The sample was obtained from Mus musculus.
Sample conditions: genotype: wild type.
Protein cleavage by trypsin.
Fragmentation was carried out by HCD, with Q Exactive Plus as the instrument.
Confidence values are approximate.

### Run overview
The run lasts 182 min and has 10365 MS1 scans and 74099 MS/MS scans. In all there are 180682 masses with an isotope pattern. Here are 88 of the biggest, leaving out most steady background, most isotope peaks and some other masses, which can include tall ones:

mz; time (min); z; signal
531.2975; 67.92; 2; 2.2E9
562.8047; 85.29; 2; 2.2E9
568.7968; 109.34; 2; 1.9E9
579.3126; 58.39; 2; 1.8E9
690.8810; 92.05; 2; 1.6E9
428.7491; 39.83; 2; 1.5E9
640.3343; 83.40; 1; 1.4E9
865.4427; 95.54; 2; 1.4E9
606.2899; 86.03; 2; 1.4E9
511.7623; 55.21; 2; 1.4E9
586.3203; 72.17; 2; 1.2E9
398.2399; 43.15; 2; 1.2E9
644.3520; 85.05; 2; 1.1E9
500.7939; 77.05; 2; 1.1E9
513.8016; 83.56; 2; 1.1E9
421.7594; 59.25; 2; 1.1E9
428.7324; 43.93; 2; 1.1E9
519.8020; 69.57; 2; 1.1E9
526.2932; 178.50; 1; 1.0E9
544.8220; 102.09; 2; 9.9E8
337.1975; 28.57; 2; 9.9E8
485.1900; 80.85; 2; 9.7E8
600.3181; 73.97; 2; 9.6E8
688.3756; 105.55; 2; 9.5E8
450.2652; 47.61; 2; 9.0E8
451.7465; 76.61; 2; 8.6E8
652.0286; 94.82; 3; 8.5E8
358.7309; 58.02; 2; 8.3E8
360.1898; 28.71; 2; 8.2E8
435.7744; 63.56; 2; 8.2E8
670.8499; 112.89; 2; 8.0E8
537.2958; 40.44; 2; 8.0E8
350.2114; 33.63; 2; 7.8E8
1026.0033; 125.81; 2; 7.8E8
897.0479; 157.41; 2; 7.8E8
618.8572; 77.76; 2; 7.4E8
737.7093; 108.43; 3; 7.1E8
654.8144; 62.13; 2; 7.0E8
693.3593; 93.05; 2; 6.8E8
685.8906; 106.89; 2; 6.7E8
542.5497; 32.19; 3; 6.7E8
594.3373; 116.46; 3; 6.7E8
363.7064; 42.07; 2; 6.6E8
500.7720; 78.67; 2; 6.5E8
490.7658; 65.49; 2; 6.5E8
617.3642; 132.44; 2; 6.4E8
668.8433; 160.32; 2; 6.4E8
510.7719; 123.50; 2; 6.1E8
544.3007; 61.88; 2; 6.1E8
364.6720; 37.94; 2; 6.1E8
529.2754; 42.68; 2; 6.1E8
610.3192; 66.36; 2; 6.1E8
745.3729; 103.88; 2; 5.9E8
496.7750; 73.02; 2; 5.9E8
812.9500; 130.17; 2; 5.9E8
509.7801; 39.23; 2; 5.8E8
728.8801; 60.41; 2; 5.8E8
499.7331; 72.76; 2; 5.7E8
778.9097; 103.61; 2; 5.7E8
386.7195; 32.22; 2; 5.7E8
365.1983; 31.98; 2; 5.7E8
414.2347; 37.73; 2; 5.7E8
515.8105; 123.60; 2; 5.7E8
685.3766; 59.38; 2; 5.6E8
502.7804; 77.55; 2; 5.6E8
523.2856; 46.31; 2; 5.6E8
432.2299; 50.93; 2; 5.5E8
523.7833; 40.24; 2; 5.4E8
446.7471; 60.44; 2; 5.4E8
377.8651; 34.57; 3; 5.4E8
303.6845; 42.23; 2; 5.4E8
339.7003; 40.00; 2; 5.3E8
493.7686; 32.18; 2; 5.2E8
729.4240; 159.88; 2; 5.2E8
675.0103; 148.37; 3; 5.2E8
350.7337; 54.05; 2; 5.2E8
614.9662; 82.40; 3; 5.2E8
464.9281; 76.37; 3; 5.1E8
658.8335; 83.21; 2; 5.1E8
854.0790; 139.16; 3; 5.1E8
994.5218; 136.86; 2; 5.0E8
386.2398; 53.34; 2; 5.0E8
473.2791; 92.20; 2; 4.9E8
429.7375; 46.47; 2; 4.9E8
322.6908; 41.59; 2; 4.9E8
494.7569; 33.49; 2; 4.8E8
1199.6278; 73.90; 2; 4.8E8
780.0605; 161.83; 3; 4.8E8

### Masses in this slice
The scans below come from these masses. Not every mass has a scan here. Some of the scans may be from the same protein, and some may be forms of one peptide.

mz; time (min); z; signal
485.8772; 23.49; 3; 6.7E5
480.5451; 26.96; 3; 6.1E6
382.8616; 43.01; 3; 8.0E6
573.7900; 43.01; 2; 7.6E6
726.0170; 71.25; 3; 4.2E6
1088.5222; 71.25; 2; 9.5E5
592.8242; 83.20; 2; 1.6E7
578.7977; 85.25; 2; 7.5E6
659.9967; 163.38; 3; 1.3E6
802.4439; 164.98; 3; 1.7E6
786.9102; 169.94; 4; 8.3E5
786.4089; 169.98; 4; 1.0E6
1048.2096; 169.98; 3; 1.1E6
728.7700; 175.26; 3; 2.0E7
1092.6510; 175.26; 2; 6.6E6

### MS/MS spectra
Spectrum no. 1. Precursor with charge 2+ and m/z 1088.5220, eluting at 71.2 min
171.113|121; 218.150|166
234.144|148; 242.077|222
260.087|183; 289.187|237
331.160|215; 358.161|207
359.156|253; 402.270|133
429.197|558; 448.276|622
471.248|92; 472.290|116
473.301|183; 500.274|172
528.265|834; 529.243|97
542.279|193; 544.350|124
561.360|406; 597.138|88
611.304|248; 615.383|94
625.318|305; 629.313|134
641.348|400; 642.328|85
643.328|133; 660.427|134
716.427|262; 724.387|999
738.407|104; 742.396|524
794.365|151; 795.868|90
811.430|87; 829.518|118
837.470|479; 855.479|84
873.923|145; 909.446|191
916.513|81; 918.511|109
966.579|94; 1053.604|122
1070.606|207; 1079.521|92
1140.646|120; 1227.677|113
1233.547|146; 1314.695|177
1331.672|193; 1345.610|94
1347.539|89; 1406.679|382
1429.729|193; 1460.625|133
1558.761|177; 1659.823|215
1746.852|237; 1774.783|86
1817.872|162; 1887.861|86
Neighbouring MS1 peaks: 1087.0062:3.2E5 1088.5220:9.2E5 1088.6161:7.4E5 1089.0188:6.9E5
Shortlist: {"DSGVASTEDSSSSHITAAALAAK": 0.99}
Source protein: Gephyrin (Gphn, Q8BUV3)
Ions assigned:
171.113|121 ?; 218.150|166 y2
234.144|148 ?; 242.077|222 b3-H2O
260.087|183 b3; 289.187|237 y3
331.160|215 a4; 358.161|207 ?
359.156|253 b4; 402.270|133 y4
429.197|558 ?; 448.276|622 ?
471.248|92 ?; 472.290|116 ?
473.301|183 y5; 500.274|172 ?
528.265|834 ?; 529.243|97 ?
542.279|193 ?; 544.350|124 y6
561.360|406 ?; 597.138|88 ?
611.304|248 ?; 615.383|94 y7
625.318|305 ?; 629.313|134 ?
641.348|400 ?; 642.328|85 ?
643.328|133 ?; 660.427|134 ?
716.427|262 y8; 724.387|999 ?
738.407|104 ?; 742.396|524 ?
794.365|151 ?; 795.868|90 ?
811.430|87 ?; 829.518|118 y9
837.470|479 ?; 855.479|84 ?
873.923|145 y18 2+; 909.446|191 y19 2+
916.513|81 ?; 918.511|109 ?
966.579|94 y10; 1053.604|122 y11
1070.606|207 ?; 1079.521|92 precursor-H2O 2+
1140.646|120 y12; 1227.677|113 y13
1233.547|146 ?; 1314.695|177 y14
1331.672|193 ?; 1345.610|94 ?
1347.539|89 b14; 1406.679|382 ?
1429.729|193 y15; 1460.625|133 b15
1558.761|177 y16; 1659.823|215 y17
1746.852|237 y18; 1774.783|86 b19
1817.872|162 y19; 1887.861|86 b20

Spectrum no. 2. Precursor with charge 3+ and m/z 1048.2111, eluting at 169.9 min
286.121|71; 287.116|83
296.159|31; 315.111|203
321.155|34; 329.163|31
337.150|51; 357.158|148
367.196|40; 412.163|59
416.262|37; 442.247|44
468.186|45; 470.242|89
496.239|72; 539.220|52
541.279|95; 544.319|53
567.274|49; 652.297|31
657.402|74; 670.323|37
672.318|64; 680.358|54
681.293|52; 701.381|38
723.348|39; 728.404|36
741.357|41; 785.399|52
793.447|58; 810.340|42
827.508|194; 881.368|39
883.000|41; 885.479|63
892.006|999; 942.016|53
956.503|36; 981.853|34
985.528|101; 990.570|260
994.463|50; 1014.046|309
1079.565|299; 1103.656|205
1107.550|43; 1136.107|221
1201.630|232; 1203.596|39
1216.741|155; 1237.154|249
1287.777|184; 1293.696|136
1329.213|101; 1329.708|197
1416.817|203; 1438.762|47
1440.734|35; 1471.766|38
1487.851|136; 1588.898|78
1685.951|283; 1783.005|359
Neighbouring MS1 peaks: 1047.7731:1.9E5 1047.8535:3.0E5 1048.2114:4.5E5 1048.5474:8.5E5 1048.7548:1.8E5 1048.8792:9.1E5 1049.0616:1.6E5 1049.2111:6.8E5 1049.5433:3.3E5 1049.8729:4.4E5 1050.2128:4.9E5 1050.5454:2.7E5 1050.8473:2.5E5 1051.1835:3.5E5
Shortlist: {"EAPGMALAMLMGSLNVTPLGMLSRPVC[Carbamidomethyl]GIR": 0.90}
Source protein: Gephyrin (Gphn, Q8BUV3)
Ions assigned:
286.121|71 internal PGM; 287.116|83 ?
296.159|31 ?; 315.111|203 ?
321.155|34 ?; 329.163|31 ?
337.150|51 b4-H2O; 357.158|148 internal PVC[Carbamidomethyl]
367.196|40 ?; 412.163|59 ?
416.262|37 ?; 442.247|44 ?
468.186|45 b5-H2O; 470.242|89 internal PGMAL
496.239|72 ?; 539.220|52 b6-H2O
541.279|95 internal PGMALA; 544.319|53 ?
567.274|49 ?; 652.297|31 ?
657.402|74 ?; 670.323|37 b7
672.318|64 ?; 680.358|54 ?
681.293|52 ?; 701.381|38 y6
723.348|39 b8-H2O; 728.404|36 y13 2+
741.357|41 b8; 785.399|52 ?
793.447|58 ?; 810.340|42 ?
827.508|194 ?; 881.368|39 ?
883.000|41 ?; 885.479|63 y16 2+
892.006|999 ?; 942.016|53 y17 2+
956.503|36 ?; 981.853|34 ?
985.528|101 y18 2+; 990.570|260 ?
994.463|50 ?; 1014.046|309 y19 2+
1079.565|299 y20 2+; 1103.656|205 ?
1107.550|43 ?; 1136.107|221 y21 2+
1201.630|232 y22 2+; 1203.596|39 ?
1216.741|155 ?; 1237.154|249 y23 2+
1287.777|184 ?; 1293.696|136 y24 2+
1329.213|101 y25 2+; 1329.708|197 y25 2+ iso1
1416.817|203 ?; 1438.762|47 y13-NH3
1440.734|35 ?; 1471.766|38 y28 2+
1487.851|136 ?; 1588.898|78 ?
1685.951|283 ?; 1783.005|359 ?

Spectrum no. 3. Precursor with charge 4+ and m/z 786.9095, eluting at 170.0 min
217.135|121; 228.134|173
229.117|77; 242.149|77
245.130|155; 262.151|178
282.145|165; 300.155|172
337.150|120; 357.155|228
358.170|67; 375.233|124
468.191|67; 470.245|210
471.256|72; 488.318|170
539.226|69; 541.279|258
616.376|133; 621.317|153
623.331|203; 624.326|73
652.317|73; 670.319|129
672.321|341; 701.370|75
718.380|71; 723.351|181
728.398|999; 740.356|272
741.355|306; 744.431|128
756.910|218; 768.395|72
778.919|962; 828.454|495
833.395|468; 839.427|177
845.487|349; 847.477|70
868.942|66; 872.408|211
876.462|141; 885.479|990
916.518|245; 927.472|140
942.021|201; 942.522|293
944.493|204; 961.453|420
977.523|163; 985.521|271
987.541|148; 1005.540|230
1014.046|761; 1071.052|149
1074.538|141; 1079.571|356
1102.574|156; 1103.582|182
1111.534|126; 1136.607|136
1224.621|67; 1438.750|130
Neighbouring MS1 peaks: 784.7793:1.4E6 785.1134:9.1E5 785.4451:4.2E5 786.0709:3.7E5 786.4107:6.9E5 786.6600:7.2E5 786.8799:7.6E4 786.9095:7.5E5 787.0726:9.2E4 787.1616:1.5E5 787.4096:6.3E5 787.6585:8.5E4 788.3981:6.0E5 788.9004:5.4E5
Shortlist: {"EAPGMALAMLMGSLNVTPLGMLSRPVC[Carbamidomethyl]GIR with an M+2 precursor": 0.90}
Source protein: Gephyrin (Gphn, Q8BUV3)
Ions assigned:
217.135|121 internal ML-CO; 228.134|173 internal LN
229.117|77 ?; 242.149|77 ?
245.130|155 internal ML; 262.151|178 ?
282.145|165 ?; 300.155|172 ?
337.150|120 b4-H2O; 357.155|228 internal PVC[Carbamidomethyl]
358.170|67 ?; 375.233|124 ?
468.191|67 b5-H2O; 470.245|210 internal PGMAL
471.256|72 ?; 488.318|170 ?
539.226|69 b6-H2O; 541.279|258 internal PGMALA
616.376|133 ?; 621.317|153 ?
623.331|203 y11 2+; 624.326|73 ?
652.317|73 b7-H2O; 670.319|129 b7
672.321|341 ?; 701.370|75 y6
718.380|71 ?; 723.351|181 b8-H2O
728.398|999 y13 2+; 740.356|272 ?
741.355|306 b8; 744.431|128 ?
756.910|218 ?; 768.395|72 ?
778.919|962 y14 2+; 828.454|495 y15 2+
833.395|468 ?; 839.427|177 ?
845.487|349 ?; 847.477|70 ?
868.942|66 ?; 872.408|211 b9
876.462|141 y16-H2O 2+; 885.479|990 y16 2+
916.518|245 ?; 927.472|140 y8-NH3
942.021|201 y17 2+; 942.522|293 y17 2+ iso1
944.493|204 y8; 961.453|420 ?
977.523|163 ?; 985.521|271 y18 2+
987.541|148 ?; 1005.540|230 y19-NH3 2+
1014.046|761 y19 2+; 1071.052|149 y20-NH3 2+
1074.538|141 ?; 1079.571|356 y20 2+
1102.574|156 ?; 1103.582|182 ?
1111.534|126 ?; 1136.607|136 ?
1224.621|67 ?; 1438.750|130 y13-NH3

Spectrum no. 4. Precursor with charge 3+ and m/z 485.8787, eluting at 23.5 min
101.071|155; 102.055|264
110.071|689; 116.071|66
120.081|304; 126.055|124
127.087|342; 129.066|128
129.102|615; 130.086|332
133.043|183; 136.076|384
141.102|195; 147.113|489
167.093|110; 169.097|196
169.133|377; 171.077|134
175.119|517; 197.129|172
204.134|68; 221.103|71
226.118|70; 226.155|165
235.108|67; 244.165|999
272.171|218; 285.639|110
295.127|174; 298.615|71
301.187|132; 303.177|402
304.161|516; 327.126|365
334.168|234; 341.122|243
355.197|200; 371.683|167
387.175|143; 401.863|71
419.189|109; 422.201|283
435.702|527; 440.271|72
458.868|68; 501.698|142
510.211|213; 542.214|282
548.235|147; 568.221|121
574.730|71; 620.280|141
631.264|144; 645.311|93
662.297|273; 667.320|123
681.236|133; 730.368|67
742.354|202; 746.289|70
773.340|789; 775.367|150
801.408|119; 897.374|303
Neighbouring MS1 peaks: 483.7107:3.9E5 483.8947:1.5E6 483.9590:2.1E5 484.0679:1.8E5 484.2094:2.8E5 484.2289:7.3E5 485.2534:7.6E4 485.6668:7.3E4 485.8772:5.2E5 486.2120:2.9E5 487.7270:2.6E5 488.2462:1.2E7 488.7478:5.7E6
Shortlist: {"[Carbamidomethyl]-M[Oxidation]HDSHLSSDEPK": 0.15, "M[Oxidation]HDSH[Carbamidomethyl]LSSDEPK": 0.10, "M[Oxidation]H[Carbamidomethyl]DSHLSSDEPK": 0.10}
Source protein: Excitatory amino acid transporter 2 (Slc1a2, P43006), if the peptide is right
Ions assigned (best match):
101.071|155 ?; 102.055|264 immonium E
110.071|689 immonium H; 116.071|66 ?
120.081|304 ?; 126.055|124 ?
127.087|342 ?; 129.066|128 ?
129.102|615 y1-H2O; 130.086|332 y1-NH3
133.043|183 ?; 136.076|384 ?
141.102|195 ?; 147.113|489 y1
167.093|110 ?; 169.097|196 ?
169.133|377 ?; 171.077|134 ?
175.119|517 ?; 197.129|172 ?
204.134|68 ?; 221.103|71 ?
226.118|70 ?; 226.155|165 y2-H2O
235.108|67 ?; 244.165|999 y2
272.171|218 ?; 285.639|110 ?
295.127|174 ?; 298.615|71 ?
301.187|132 ?; 303.177|402 ?
304.161|516 ?; 327.126|365 ?
334.168|234 ?; 341.122|243 b5 2+
355.197|200 y3-H2O; 371.683|167 ?
387.175|143 ?; 401.863|71 ?
419.189|109 ?; 422.201|283 ?
435.702|527 ?; 440.271|72 ?
458.868|68 ?; 501.698|142 ?
510.211|213 ?; 542.214|282 b9 2+
548.235|147 ?; 568.221|121 ?
574.730|71 ?; 620.280|141 ?
631.264|144 ?; 645.311|93 ?
662.297|273 y6; 667.320|123 ?
681.236|133 b5; 730.368|67 ?
742.354|202 ?; 746.289|70 ?
773.340|789 ?; 775.367|150 ?
801.408|119 ?; 897.374|303 ?

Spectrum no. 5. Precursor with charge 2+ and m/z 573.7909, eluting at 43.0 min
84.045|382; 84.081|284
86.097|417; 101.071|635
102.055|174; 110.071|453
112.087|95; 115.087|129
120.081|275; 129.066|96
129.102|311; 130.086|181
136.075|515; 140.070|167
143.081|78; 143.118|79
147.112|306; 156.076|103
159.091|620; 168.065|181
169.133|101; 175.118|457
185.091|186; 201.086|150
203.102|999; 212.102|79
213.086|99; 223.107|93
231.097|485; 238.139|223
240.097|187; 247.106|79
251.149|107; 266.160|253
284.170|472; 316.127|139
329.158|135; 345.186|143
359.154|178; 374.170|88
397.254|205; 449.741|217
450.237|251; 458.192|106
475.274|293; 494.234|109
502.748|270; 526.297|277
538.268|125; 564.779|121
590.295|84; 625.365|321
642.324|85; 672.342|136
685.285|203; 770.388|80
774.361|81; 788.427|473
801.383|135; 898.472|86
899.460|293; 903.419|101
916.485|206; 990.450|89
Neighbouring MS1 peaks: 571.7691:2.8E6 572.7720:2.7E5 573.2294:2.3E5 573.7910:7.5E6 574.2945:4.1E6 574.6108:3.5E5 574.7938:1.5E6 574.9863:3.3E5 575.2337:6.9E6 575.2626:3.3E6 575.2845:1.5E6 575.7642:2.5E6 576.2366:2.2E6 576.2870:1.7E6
Shortlist: {"TEQYVELHK": 0.99}
Source protein: Gephyrin (Gphn, Q8BUV3)
Ions assigned:
84.045|382 immonium E-H2O; 84.081|284 immonium K-NH3
86.097|417 immonium L/I; 101.071|635 immonium Q
102.055|174 immonium E; 110.071|453 immonium H
112.087|95 ?; 115.087|129 ?
120.081|275 ?; 129.066|96 ?
129.102|311 y1-H2O; 130.086|181 y1-NH3
136.075|515 immonium Y; 140.070|167 ?
143.081|78 ?; 143.118|79 ?
147.112|306 y1; 156.076|103 ?
159.091|620 ?; 168.065|181 ?
169.133|101 ?; 175.118|457 ?
185.091|186 ?; 201.086|150 ?
203.102|999 a2; 212.102|79 ?
213.086|99 b2-H2O; 223.107|93 ?
231.097|485 b2; 238.139|223 ?
240.097|187 ?; 247.106|79 ?
251.149|107 internal LH; 266.160|253 y2-H2O
284.170|472 y2; 316.127|139 ?
329.158|135 ?; 345.186|143 ?
359.154|178 b3; 374.170|88 ?
397.254|205 y3; 449.741|217 y7-H2O 2+
450.237|251 y7-NH3 2+; 458.192|106 ?
475.274|293 ?; 494.234|109 ?
502.748|270 ?; 526.297|277 y4
538.268|125 ?; 564.779|121 ?
590.295|84 ?; 625.365|321 y5
642.324|85 ?; 672.342|136 ?
685.285|203 ?; 770.388|80 ?
774.361|81 ?; 788.427|473 y6
801.383|135 ?; 898.472|86 y7-H2O
899.460|293 y7-NH3; 903.419|101 ?
916.485|206 y7; 990.450|89 ?

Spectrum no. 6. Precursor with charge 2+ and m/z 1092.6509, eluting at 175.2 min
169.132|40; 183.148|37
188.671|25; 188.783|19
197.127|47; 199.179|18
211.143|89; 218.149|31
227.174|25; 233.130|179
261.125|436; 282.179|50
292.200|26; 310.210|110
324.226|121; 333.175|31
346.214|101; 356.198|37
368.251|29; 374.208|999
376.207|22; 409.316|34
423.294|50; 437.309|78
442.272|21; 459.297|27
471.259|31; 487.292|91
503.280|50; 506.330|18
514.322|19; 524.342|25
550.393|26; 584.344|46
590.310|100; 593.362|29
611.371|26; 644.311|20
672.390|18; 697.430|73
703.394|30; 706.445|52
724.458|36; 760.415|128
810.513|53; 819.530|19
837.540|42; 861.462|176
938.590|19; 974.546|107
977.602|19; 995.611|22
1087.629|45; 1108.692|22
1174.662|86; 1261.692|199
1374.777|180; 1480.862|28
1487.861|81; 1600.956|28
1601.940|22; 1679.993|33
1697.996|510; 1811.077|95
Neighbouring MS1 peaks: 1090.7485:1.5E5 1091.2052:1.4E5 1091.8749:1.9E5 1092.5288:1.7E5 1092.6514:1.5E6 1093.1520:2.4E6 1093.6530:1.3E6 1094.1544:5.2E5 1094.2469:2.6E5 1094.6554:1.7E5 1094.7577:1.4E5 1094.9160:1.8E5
Shortlist: {"M[Oxidation]LILPLIISSLITGLSGLDAK": 0.99}
Source protein: Excitatory amino acid transporter 2 (Slc1a2, P43006)
Ions assigned:
169.132|40 ?; 183.148|37 internal LP-CO
188.671|25 ?; 188.783|19 ?
197.127|47 b2-CH4SO; 199.179|18 internal LI-CO
211.143|89 internal LP; 218.149|31 y2
227.174|25 internal LI; 233.130|179 a2
261.125|436 b2; 282.179|50 ?
292.200|26 ?; 310.210|110 b3-CH4SO
324.226|121 internal ILP; 333.175|31 y3
346.214|101 a3; 356.198|37 b3-H2O
368.251|29 ?; 374.208|999 b3
376.207|22 ?; 409.316|34 ?
423.294|50 b4-CH4SO; 437.309|78 internal LILP
442.272|21 ?; 459.297|27 a4
471.259|31 ?; 487.292|91 b4
503.280|50 y5; 506.330|18 ?
514.322|19 ?; 524.342|25 internal PLIIS
550.393|26 ?; 584.344|46 b5
590.310|100 y6; 593.362|29 ?
611.371|26 internal PLIISS; 644.311|20 ?
672.390|18 ?; 697.430|73 b6
703.394|30 y7; 706.445|52 ?
724.458|36 ?; 760.415|128 y8
810.513|53 b7; 819.530|19 ?
837.540|42 ?; 861.462|176 y9
938.590|19 ?; 974.546|107 y10
977.602|19 ?; 995.611|22 ?
1087.629|45 y11; 1108.692|22 ?
1174.662|86 y12; 1261.692|199 y13
1374.777|180 y14; 1480.862|28 ?
1487.861|81 y15; 1600.956|28 y16
1601.940|22 ?; 1679.993|33 y17-H2O
1697.996|510 y17; 1811.077|95 y18

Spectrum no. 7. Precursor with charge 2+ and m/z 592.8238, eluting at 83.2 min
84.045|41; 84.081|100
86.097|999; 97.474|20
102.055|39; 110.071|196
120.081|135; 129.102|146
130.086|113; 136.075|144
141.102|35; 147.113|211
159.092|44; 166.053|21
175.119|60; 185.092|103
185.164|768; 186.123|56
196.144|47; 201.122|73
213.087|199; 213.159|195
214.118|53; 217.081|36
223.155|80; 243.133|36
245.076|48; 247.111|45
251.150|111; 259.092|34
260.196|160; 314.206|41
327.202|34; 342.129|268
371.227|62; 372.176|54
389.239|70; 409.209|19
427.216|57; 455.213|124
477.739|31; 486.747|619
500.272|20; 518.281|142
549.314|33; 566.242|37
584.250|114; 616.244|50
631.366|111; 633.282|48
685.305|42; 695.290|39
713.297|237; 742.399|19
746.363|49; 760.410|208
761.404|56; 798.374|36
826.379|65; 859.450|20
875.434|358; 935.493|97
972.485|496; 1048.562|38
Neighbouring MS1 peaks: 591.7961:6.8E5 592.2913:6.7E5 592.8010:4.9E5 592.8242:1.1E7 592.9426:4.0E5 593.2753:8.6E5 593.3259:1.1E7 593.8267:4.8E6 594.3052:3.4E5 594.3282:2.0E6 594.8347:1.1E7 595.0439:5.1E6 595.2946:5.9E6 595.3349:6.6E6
Shortlist: {"IVPDEIEEIK": 0.99}
Source protein: Gephyrin (Gphn, Q8BUV3)
Ions assigned:
84.045|41 immonium E-H2O; 84.081|100 immonium K-NH3
86.097|999 immonium L/I; 97.474|20 ?
102.055|39 immonium E; 110.071|196 ?
120.081|135 ?; 129.102|146 y1-H2O
130.086|113 y1-NH3; 136.075|144 ?
141.102|35 ?; 147.113|211 y1
159.092|44 ?; 166.053|21 ?
175.119|60 ?; 185.092|103 internal PD-CO
185.164|768 a2; 186.123|56 ?
196.144|47 ?; 201.122|73 ?
213.087|199 internal PD; 213.159|195 b2
214.118|53 ?; 217.081|36 internal DE-CO
223.155|80 ?; 243.133|36 internal EI
245.076|48 internal DE; 247.111|45 ?
251.150|111 ?; 259.092|34 internal EE
260.196|160 y2; 314.206|41 ?
327.202|34 ?; 342.129|268 internal PDE
371.227|62 y3-H2O; 372.176|54 internal EIE
389.239|70 y3; 409.209|19 ?
427.216|57 ?; 455.213|124 internal PDEI
477.739|31 y8-H2O 2+; 486.747|619 y8 2+
500.272|20 y4-H2O; 518.281|142 y4
549.314|33 ?; 566.242|37 ?
584.250|114 ?; 616.244|50 ?
631.366|111 y5; 633.282|48 ?
685.305|42 ?; 695.290|39 ?
713.297|237 internal PDEIEE; 742.399|19 y6-H2O
746.363|49 ?; 760.410|208 y6
761.404|56 ?; 798.374|36 ?
826.379|65 ?; 859.450|20 ?
875.434|358 y7; 935.493|97 ?
972.485|496 y8; 1048.562|38 ?

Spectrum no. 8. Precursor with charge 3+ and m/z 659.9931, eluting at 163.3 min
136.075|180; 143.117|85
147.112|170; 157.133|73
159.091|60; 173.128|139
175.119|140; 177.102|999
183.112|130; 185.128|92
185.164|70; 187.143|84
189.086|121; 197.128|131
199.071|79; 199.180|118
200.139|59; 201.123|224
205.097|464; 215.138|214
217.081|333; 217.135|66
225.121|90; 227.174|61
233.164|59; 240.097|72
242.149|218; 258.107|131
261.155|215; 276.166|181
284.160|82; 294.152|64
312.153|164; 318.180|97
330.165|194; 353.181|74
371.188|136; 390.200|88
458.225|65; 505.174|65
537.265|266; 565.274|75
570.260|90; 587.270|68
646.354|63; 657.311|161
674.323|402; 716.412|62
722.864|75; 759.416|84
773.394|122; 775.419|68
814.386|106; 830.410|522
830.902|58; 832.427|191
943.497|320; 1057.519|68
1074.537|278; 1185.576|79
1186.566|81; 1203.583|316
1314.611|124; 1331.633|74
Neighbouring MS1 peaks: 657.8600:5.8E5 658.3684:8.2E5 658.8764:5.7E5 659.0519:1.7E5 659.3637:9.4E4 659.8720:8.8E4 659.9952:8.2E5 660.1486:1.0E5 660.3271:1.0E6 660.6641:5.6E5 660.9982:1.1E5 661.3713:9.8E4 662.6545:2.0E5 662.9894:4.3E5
Shortlist: {"GFLSELQEMLGVHFENK": 0.90}
Source protein: NIF3-like protein 1 (Nif3l1, Q9EQ80)
Ions assigned:
136.075|180 ?; 143.117|85 ?
147.112|170 y1; 157.133|73 ?
159.091|60 ?; 173.128|139 internal LS-CO
175.119|140 ?; 177.102|999 a2
183.112|130 internal LS-H2O; 185.128|92 ?
185.164|70 ?; 187.143|84 ?
189.086|121 internal SE-CO; 197.128|131 ?
199.071|79 internal SE-H2O; 199.180|118 ?
200.139|59 ?; 201.123|224 internal LS
205.097|464 b2; 215.138|214 ?
217.081|333 internal SE; 217.135|66 ?
225.121|90 ?; 227.174|61 ?
233.164|59 ?; 240.097|72 internal QE-H2O
242.149|218 internal LQ; 258.107|131 internal QE
261.155|215 y2; 276.166|181 ?
284.160|82 ?; 294.152|64 internal GVH
312.153|164 internal LSE-H2O; 318.180|97 b3
330.165|194 internal LSE; 353.181|74 ?
371.188|136 ?; 390.200|88 y3
458.225|65 internal SELQ; 505.174|65 ?
537.265|266 y4; 565.274|75 ?
570.260|90 ?; 587.270|68 ?
646.354|63 ?; 657.311|161 ?
674.323|402 y5; 716.412|62 ?
722.864|75 y12 2+; 759.416|84 ?
773.394|122 y6; 775.419|68 ?
814.386|106 ?; 830.410|522 y7
830.902|58 y14 2+; 832.427|191 ?
943.497|320 y8; 1057.519|68 y9-NH3
1074.537|278 y9; 1185.576|79 y10-H2O
1186.566|81 ?; 1203.583|316 y10
1314.611|124 y11-NH3; 1331.633|74 y11

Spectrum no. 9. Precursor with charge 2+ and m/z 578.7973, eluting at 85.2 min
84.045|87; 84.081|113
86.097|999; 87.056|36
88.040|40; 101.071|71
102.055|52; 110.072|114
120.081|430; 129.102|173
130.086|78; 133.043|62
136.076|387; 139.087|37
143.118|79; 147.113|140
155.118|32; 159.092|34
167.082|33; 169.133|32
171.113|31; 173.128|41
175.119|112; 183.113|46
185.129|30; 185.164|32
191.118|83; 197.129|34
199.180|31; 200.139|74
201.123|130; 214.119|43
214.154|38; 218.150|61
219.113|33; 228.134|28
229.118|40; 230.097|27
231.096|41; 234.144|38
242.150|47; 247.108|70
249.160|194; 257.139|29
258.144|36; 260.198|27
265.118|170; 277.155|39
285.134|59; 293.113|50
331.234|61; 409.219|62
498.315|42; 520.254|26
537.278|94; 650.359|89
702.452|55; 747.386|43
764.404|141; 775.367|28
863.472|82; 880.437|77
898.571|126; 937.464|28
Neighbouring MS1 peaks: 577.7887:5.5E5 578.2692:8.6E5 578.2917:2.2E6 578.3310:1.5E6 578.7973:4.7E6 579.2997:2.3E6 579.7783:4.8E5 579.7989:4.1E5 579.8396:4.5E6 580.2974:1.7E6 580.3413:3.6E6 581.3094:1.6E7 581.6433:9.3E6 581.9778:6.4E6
Shortlist: {"EYVNIQSFR with an M+1 precursor": 0.90}
Source protein: Inositol polyphosphate 5-phosphatase OCRL (Ocrl, Q6NVF0)
Ions assigned:
84.045|87 immonium E-H2O; 84.081|113 ?
86.097|999 immonium L/I; 87.056|36 immonium N
88.040|40 ?; 101.071|71 immonium Q
102.055|52 a1; 110.072|114 ?
120.081|430 immonium F; 129.102|173 ?
130.086|78 ?; 133.043|62 ?
136.076|387 immonium Y; 139.087|37 ?
143.118|79 ?; 147.113|140 ?
155.118|32 ?; 159.092|34 ?
167.082|33 ?; 169.133|32 ?
171.113|31 ?; 173.128|41 ?
175.119|112 y1; 183.113|46 ?
185.129|30 ?; 185.164|32 ?
191.118|83 ?; 197.129|34 ?
199.180|31 ?; 200.139|74 internal NI-CO
201.123|130 ?; 214.119|43 internal VN
214.154|38 internal IQ-CO; 218.150|61 ?
219.113|33 ?; 228.134|28 internal NI
229.118|40 ?; 230.097|27 ?
231.096|41 ?; 234.144|38 ?
242.150|47 internal IQ; 247.108|70 ?
249.160|194 ?; 257.139|29 ?
258.144|36 ?; 260.198|27 ?
265.118|170 a2; 277.155|39 ?
285.134|59 ?; 293.113|50 b2
331.234|61 ?; 409.219|62 y3
498.315|42 ?; 520.254|26 y4-NH3
537.278|94 y4; 650.359|89 y5
702.452|55 ?; 747.386|43 ?
764.404|141 y6; 775.367|28 ?
863.472|82 y7; 880.437|77 ?
898.571|126 ?; 937.464|28 ?

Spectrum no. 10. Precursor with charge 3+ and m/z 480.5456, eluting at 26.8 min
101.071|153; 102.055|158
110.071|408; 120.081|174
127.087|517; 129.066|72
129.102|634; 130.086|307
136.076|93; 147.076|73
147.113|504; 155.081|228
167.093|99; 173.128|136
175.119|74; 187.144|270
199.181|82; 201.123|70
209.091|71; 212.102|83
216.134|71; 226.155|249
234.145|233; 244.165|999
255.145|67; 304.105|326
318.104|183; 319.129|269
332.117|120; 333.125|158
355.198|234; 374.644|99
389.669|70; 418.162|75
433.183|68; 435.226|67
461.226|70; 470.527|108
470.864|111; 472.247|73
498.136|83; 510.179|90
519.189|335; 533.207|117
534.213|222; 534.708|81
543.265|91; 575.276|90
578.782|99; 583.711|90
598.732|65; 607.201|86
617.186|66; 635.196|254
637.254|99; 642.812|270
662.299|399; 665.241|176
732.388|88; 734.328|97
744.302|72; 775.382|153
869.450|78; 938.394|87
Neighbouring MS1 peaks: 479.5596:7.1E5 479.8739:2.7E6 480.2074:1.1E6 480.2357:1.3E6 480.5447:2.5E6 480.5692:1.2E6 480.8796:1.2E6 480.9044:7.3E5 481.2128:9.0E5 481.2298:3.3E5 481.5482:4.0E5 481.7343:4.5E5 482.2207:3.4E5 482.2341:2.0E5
Shortlist: {"[Carbamidomethyl]-MHDSHLSSDEPK": 0.50, "MH[Carbamidomethyl]DSHLSSDEPK": 0.15}
Source protein: Excitatory amino acid transporter 2 (Slc1a2, P43006), if the peptide is right
Ions assigned (best match):
101.071|153 ?; 102.055|158 immonium E
110.071|408 immonium H; 120.081|174 ?
127.087|517 ?; 129.066|72 ?
129.102|634 y1-H2O; 130.086|307 y1-NH3
136.076|93 ?; 147.076|73 ?
147.113|504 y1; 155.081|228 ?
167.093|99 ?; 173.128|136 ?
175.119|74 ?; 187.144|270 ?
199.181|82 ?; 201.123|70 ?
209.091|71 ?; 212.102|83 ?
216.134|71 ?; 226.155|249 y2-H2O
234.145|233 ?; 244.165|999 y2
255.145|67 ?; 304.105|326 ?
318.104|183 ?; 319.129|269 ?
332.117|120 ?; 333.125|158 b5 2+
355.198|234 y3-H2O; 374.644|99 ?
389.669|70 b6 2+; 418.162|75 ?
433.183|68 b7 2+; 435.226|67 ?
461.226|70 ?; 470.527|108 ?
470.864|111 ?; 472.247|73 ?
498.136|83 ?; 510.179|90 b4-H2O
519.189|335 ?; 533.207|117 ?
534.213|222 b9 2+; 534.708|81 ?
543.265|91 ?; 575.276|90 ?
578.782|99 ?; 583.711|90 ?
598.732|65 b10 2+; 607.201|86 ?
617.186|66 ?; 635.196|254 ?
637.254|99 a5; 642.812|270 ?
662.299|399 y6; 665.241|176 b5
732.388|88 ?; 734.328|97 ?
744.302|72 ?; 775.382|153 y7
869.450|78 ?; 938.394|87 ?

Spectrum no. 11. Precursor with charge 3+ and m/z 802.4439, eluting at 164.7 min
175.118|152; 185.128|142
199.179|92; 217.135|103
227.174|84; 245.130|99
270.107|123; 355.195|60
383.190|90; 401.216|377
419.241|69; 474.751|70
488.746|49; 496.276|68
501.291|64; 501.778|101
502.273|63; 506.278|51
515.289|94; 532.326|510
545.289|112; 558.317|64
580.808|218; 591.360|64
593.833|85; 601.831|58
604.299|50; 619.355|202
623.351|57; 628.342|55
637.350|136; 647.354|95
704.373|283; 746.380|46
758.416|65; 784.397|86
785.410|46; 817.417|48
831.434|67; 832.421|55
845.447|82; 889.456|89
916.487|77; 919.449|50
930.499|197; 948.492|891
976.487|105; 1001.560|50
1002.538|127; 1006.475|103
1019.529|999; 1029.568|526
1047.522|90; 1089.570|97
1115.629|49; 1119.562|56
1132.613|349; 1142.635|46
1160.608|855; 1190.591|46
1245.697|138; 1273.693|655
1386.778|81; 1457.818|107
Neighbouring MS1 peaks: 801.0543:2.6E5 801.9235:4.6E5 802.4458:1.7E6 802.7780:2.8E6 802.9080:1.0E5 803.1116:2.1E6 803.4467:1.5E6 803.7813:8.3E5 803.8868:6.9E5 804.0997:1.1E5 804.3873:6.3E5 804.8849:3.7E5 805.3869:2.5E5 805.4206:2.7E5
Shortlist: {"LASPIHPDVVMLIAFPGDILMR": 0.99}
Source protein: Excitatory amino acid transporter 2 (Slc1a2, P43006)
Ions assigned:
175.118|152 y1; 185.128|142 b2
199.179|92 internal LI-CO; 217.135|103 internal ML-CO
227.174|84 internal LI; 245.130|99 internal ML
270.107|123 internal PGD; 355.195|60 ?
383.190|90 internal PGDI; 401.216|377 y7 2+
419.241|69 y3; 474.751|70 y8 2+
488.746|49 ?; 496.276|68 internal PGDIL
501.291|64 ?; 501.778|101 ?
502.273|63 ?; 506.278|51 b10-H2O 2+
515.289|94 b10 2+; 532.326|510 y4
545.289|112 ?; 558.317|64 ?
580.808|218 b11 2+; 591.360|64 a6
593.833|85 ?; 601.831|58 ?
604.299|50 ?; 619.355|202 b6
623.351|57 y11 2+; 628.342|55 b12-H2O 2+
637.350|136 b12 2+; 647.354|95 y5
704.373|283 y6; 746.380|46 ?
758.416|65 ?; 784.397|86 y7-NH3
785.410|46 ?; 817.417|48 ?
831.434|67 b8; 832.421|55 ?
845.447|82 y15 2+; 889.456|89 ?
916.487|77 ?; 919.449|50 ?
930.499|197 b9; 948.492|891 y8
976.487|105 ?; 1001.560|50 ?
1002.538|127 ?; 1006.475|103 ?
1019.529|999 y9; 1029.568|526 b10
1047.522|90 ?; 1089.570|97 ?
1115.629|49 ?; 1119.562|56 ?
1132.613|349 y10; 1142.635|46 ?
1160.608|855 b11; 1190.591|46 ?
1245.697|138 y11; 1273.693|655 b12
1386.778|81 b13; 1457.818|107 b14

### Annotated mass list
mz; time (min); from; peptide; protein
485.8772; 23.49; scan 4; [Carbamidomethyl]-M[Oxidation]HDSHLSSDEPK (only a guess); Slc1a2, if the peptide is right
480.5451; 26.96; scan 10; [Carbamidomethyl]-MHDSHLSSDEPK (uncertain); Slc1a2, if the peptide is right
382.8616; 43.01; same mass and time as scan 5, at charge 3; TEQYVELHK; Gphn
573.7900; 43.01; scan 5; TEQYVELHK; Gphn
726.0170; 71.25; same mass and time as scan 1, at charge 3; DSGVASTEDSSSSHITAAALAAK; Gphn
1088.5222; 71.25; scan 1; DSGVASTEDSSSSHITAAALAAK; Gphn
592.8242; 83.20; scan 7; IVPDEIEEIK; Gphn
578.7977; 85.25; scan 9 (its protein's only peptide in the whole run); EYVNIQSFR with an M+1 precursor; Ocrl (rests on one peptide)
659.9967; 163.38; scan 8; GFLSELQEMLGVHFENK; Nif3l1
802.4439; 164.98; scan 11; LASPIHPDVVMLIAFPGDILMR; Slc1a2
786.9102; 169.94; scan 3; EAPGMALAMLMGSLNVTPLGMLSRPVC[Carbamidomethyl]GIR with an M+2 precursor; Gphn
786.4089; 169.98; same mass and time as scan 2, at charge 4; EAPGMALAMLMGSLNVTPLGMLSRPVC[Carbamidomethyl]GIR; Gphn
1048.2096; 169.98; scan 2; EAPGMALAMLMGSLNVTPLGMLSRPVC[Carbamidomethyl]GIR; Gphn
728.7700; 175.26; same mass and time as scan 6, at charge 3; M[Oxidation]LILPLIISSLITGLSGLDAK; Slc1a2
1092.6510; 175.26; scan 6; M[Oxidation]LILPLIISSLITGLSGLDAK; Slc1a2

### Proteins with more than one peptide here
- Scans 1, 2, 3, 5 and 7: 4 peptides of Gephyrin (Gphn, Q8BUV3). These scans cover residues 58-67, 107-136, 221-243 and 749-757 of its 769 residues.
- Scans 6 and 11: 2 peptides of Excitatory amino acid transporter 2 (Slc1a2, P43006). These scans cover residues 66-87 and 91-111 of its 572 residues. Scans 4 and 10 may belong here too.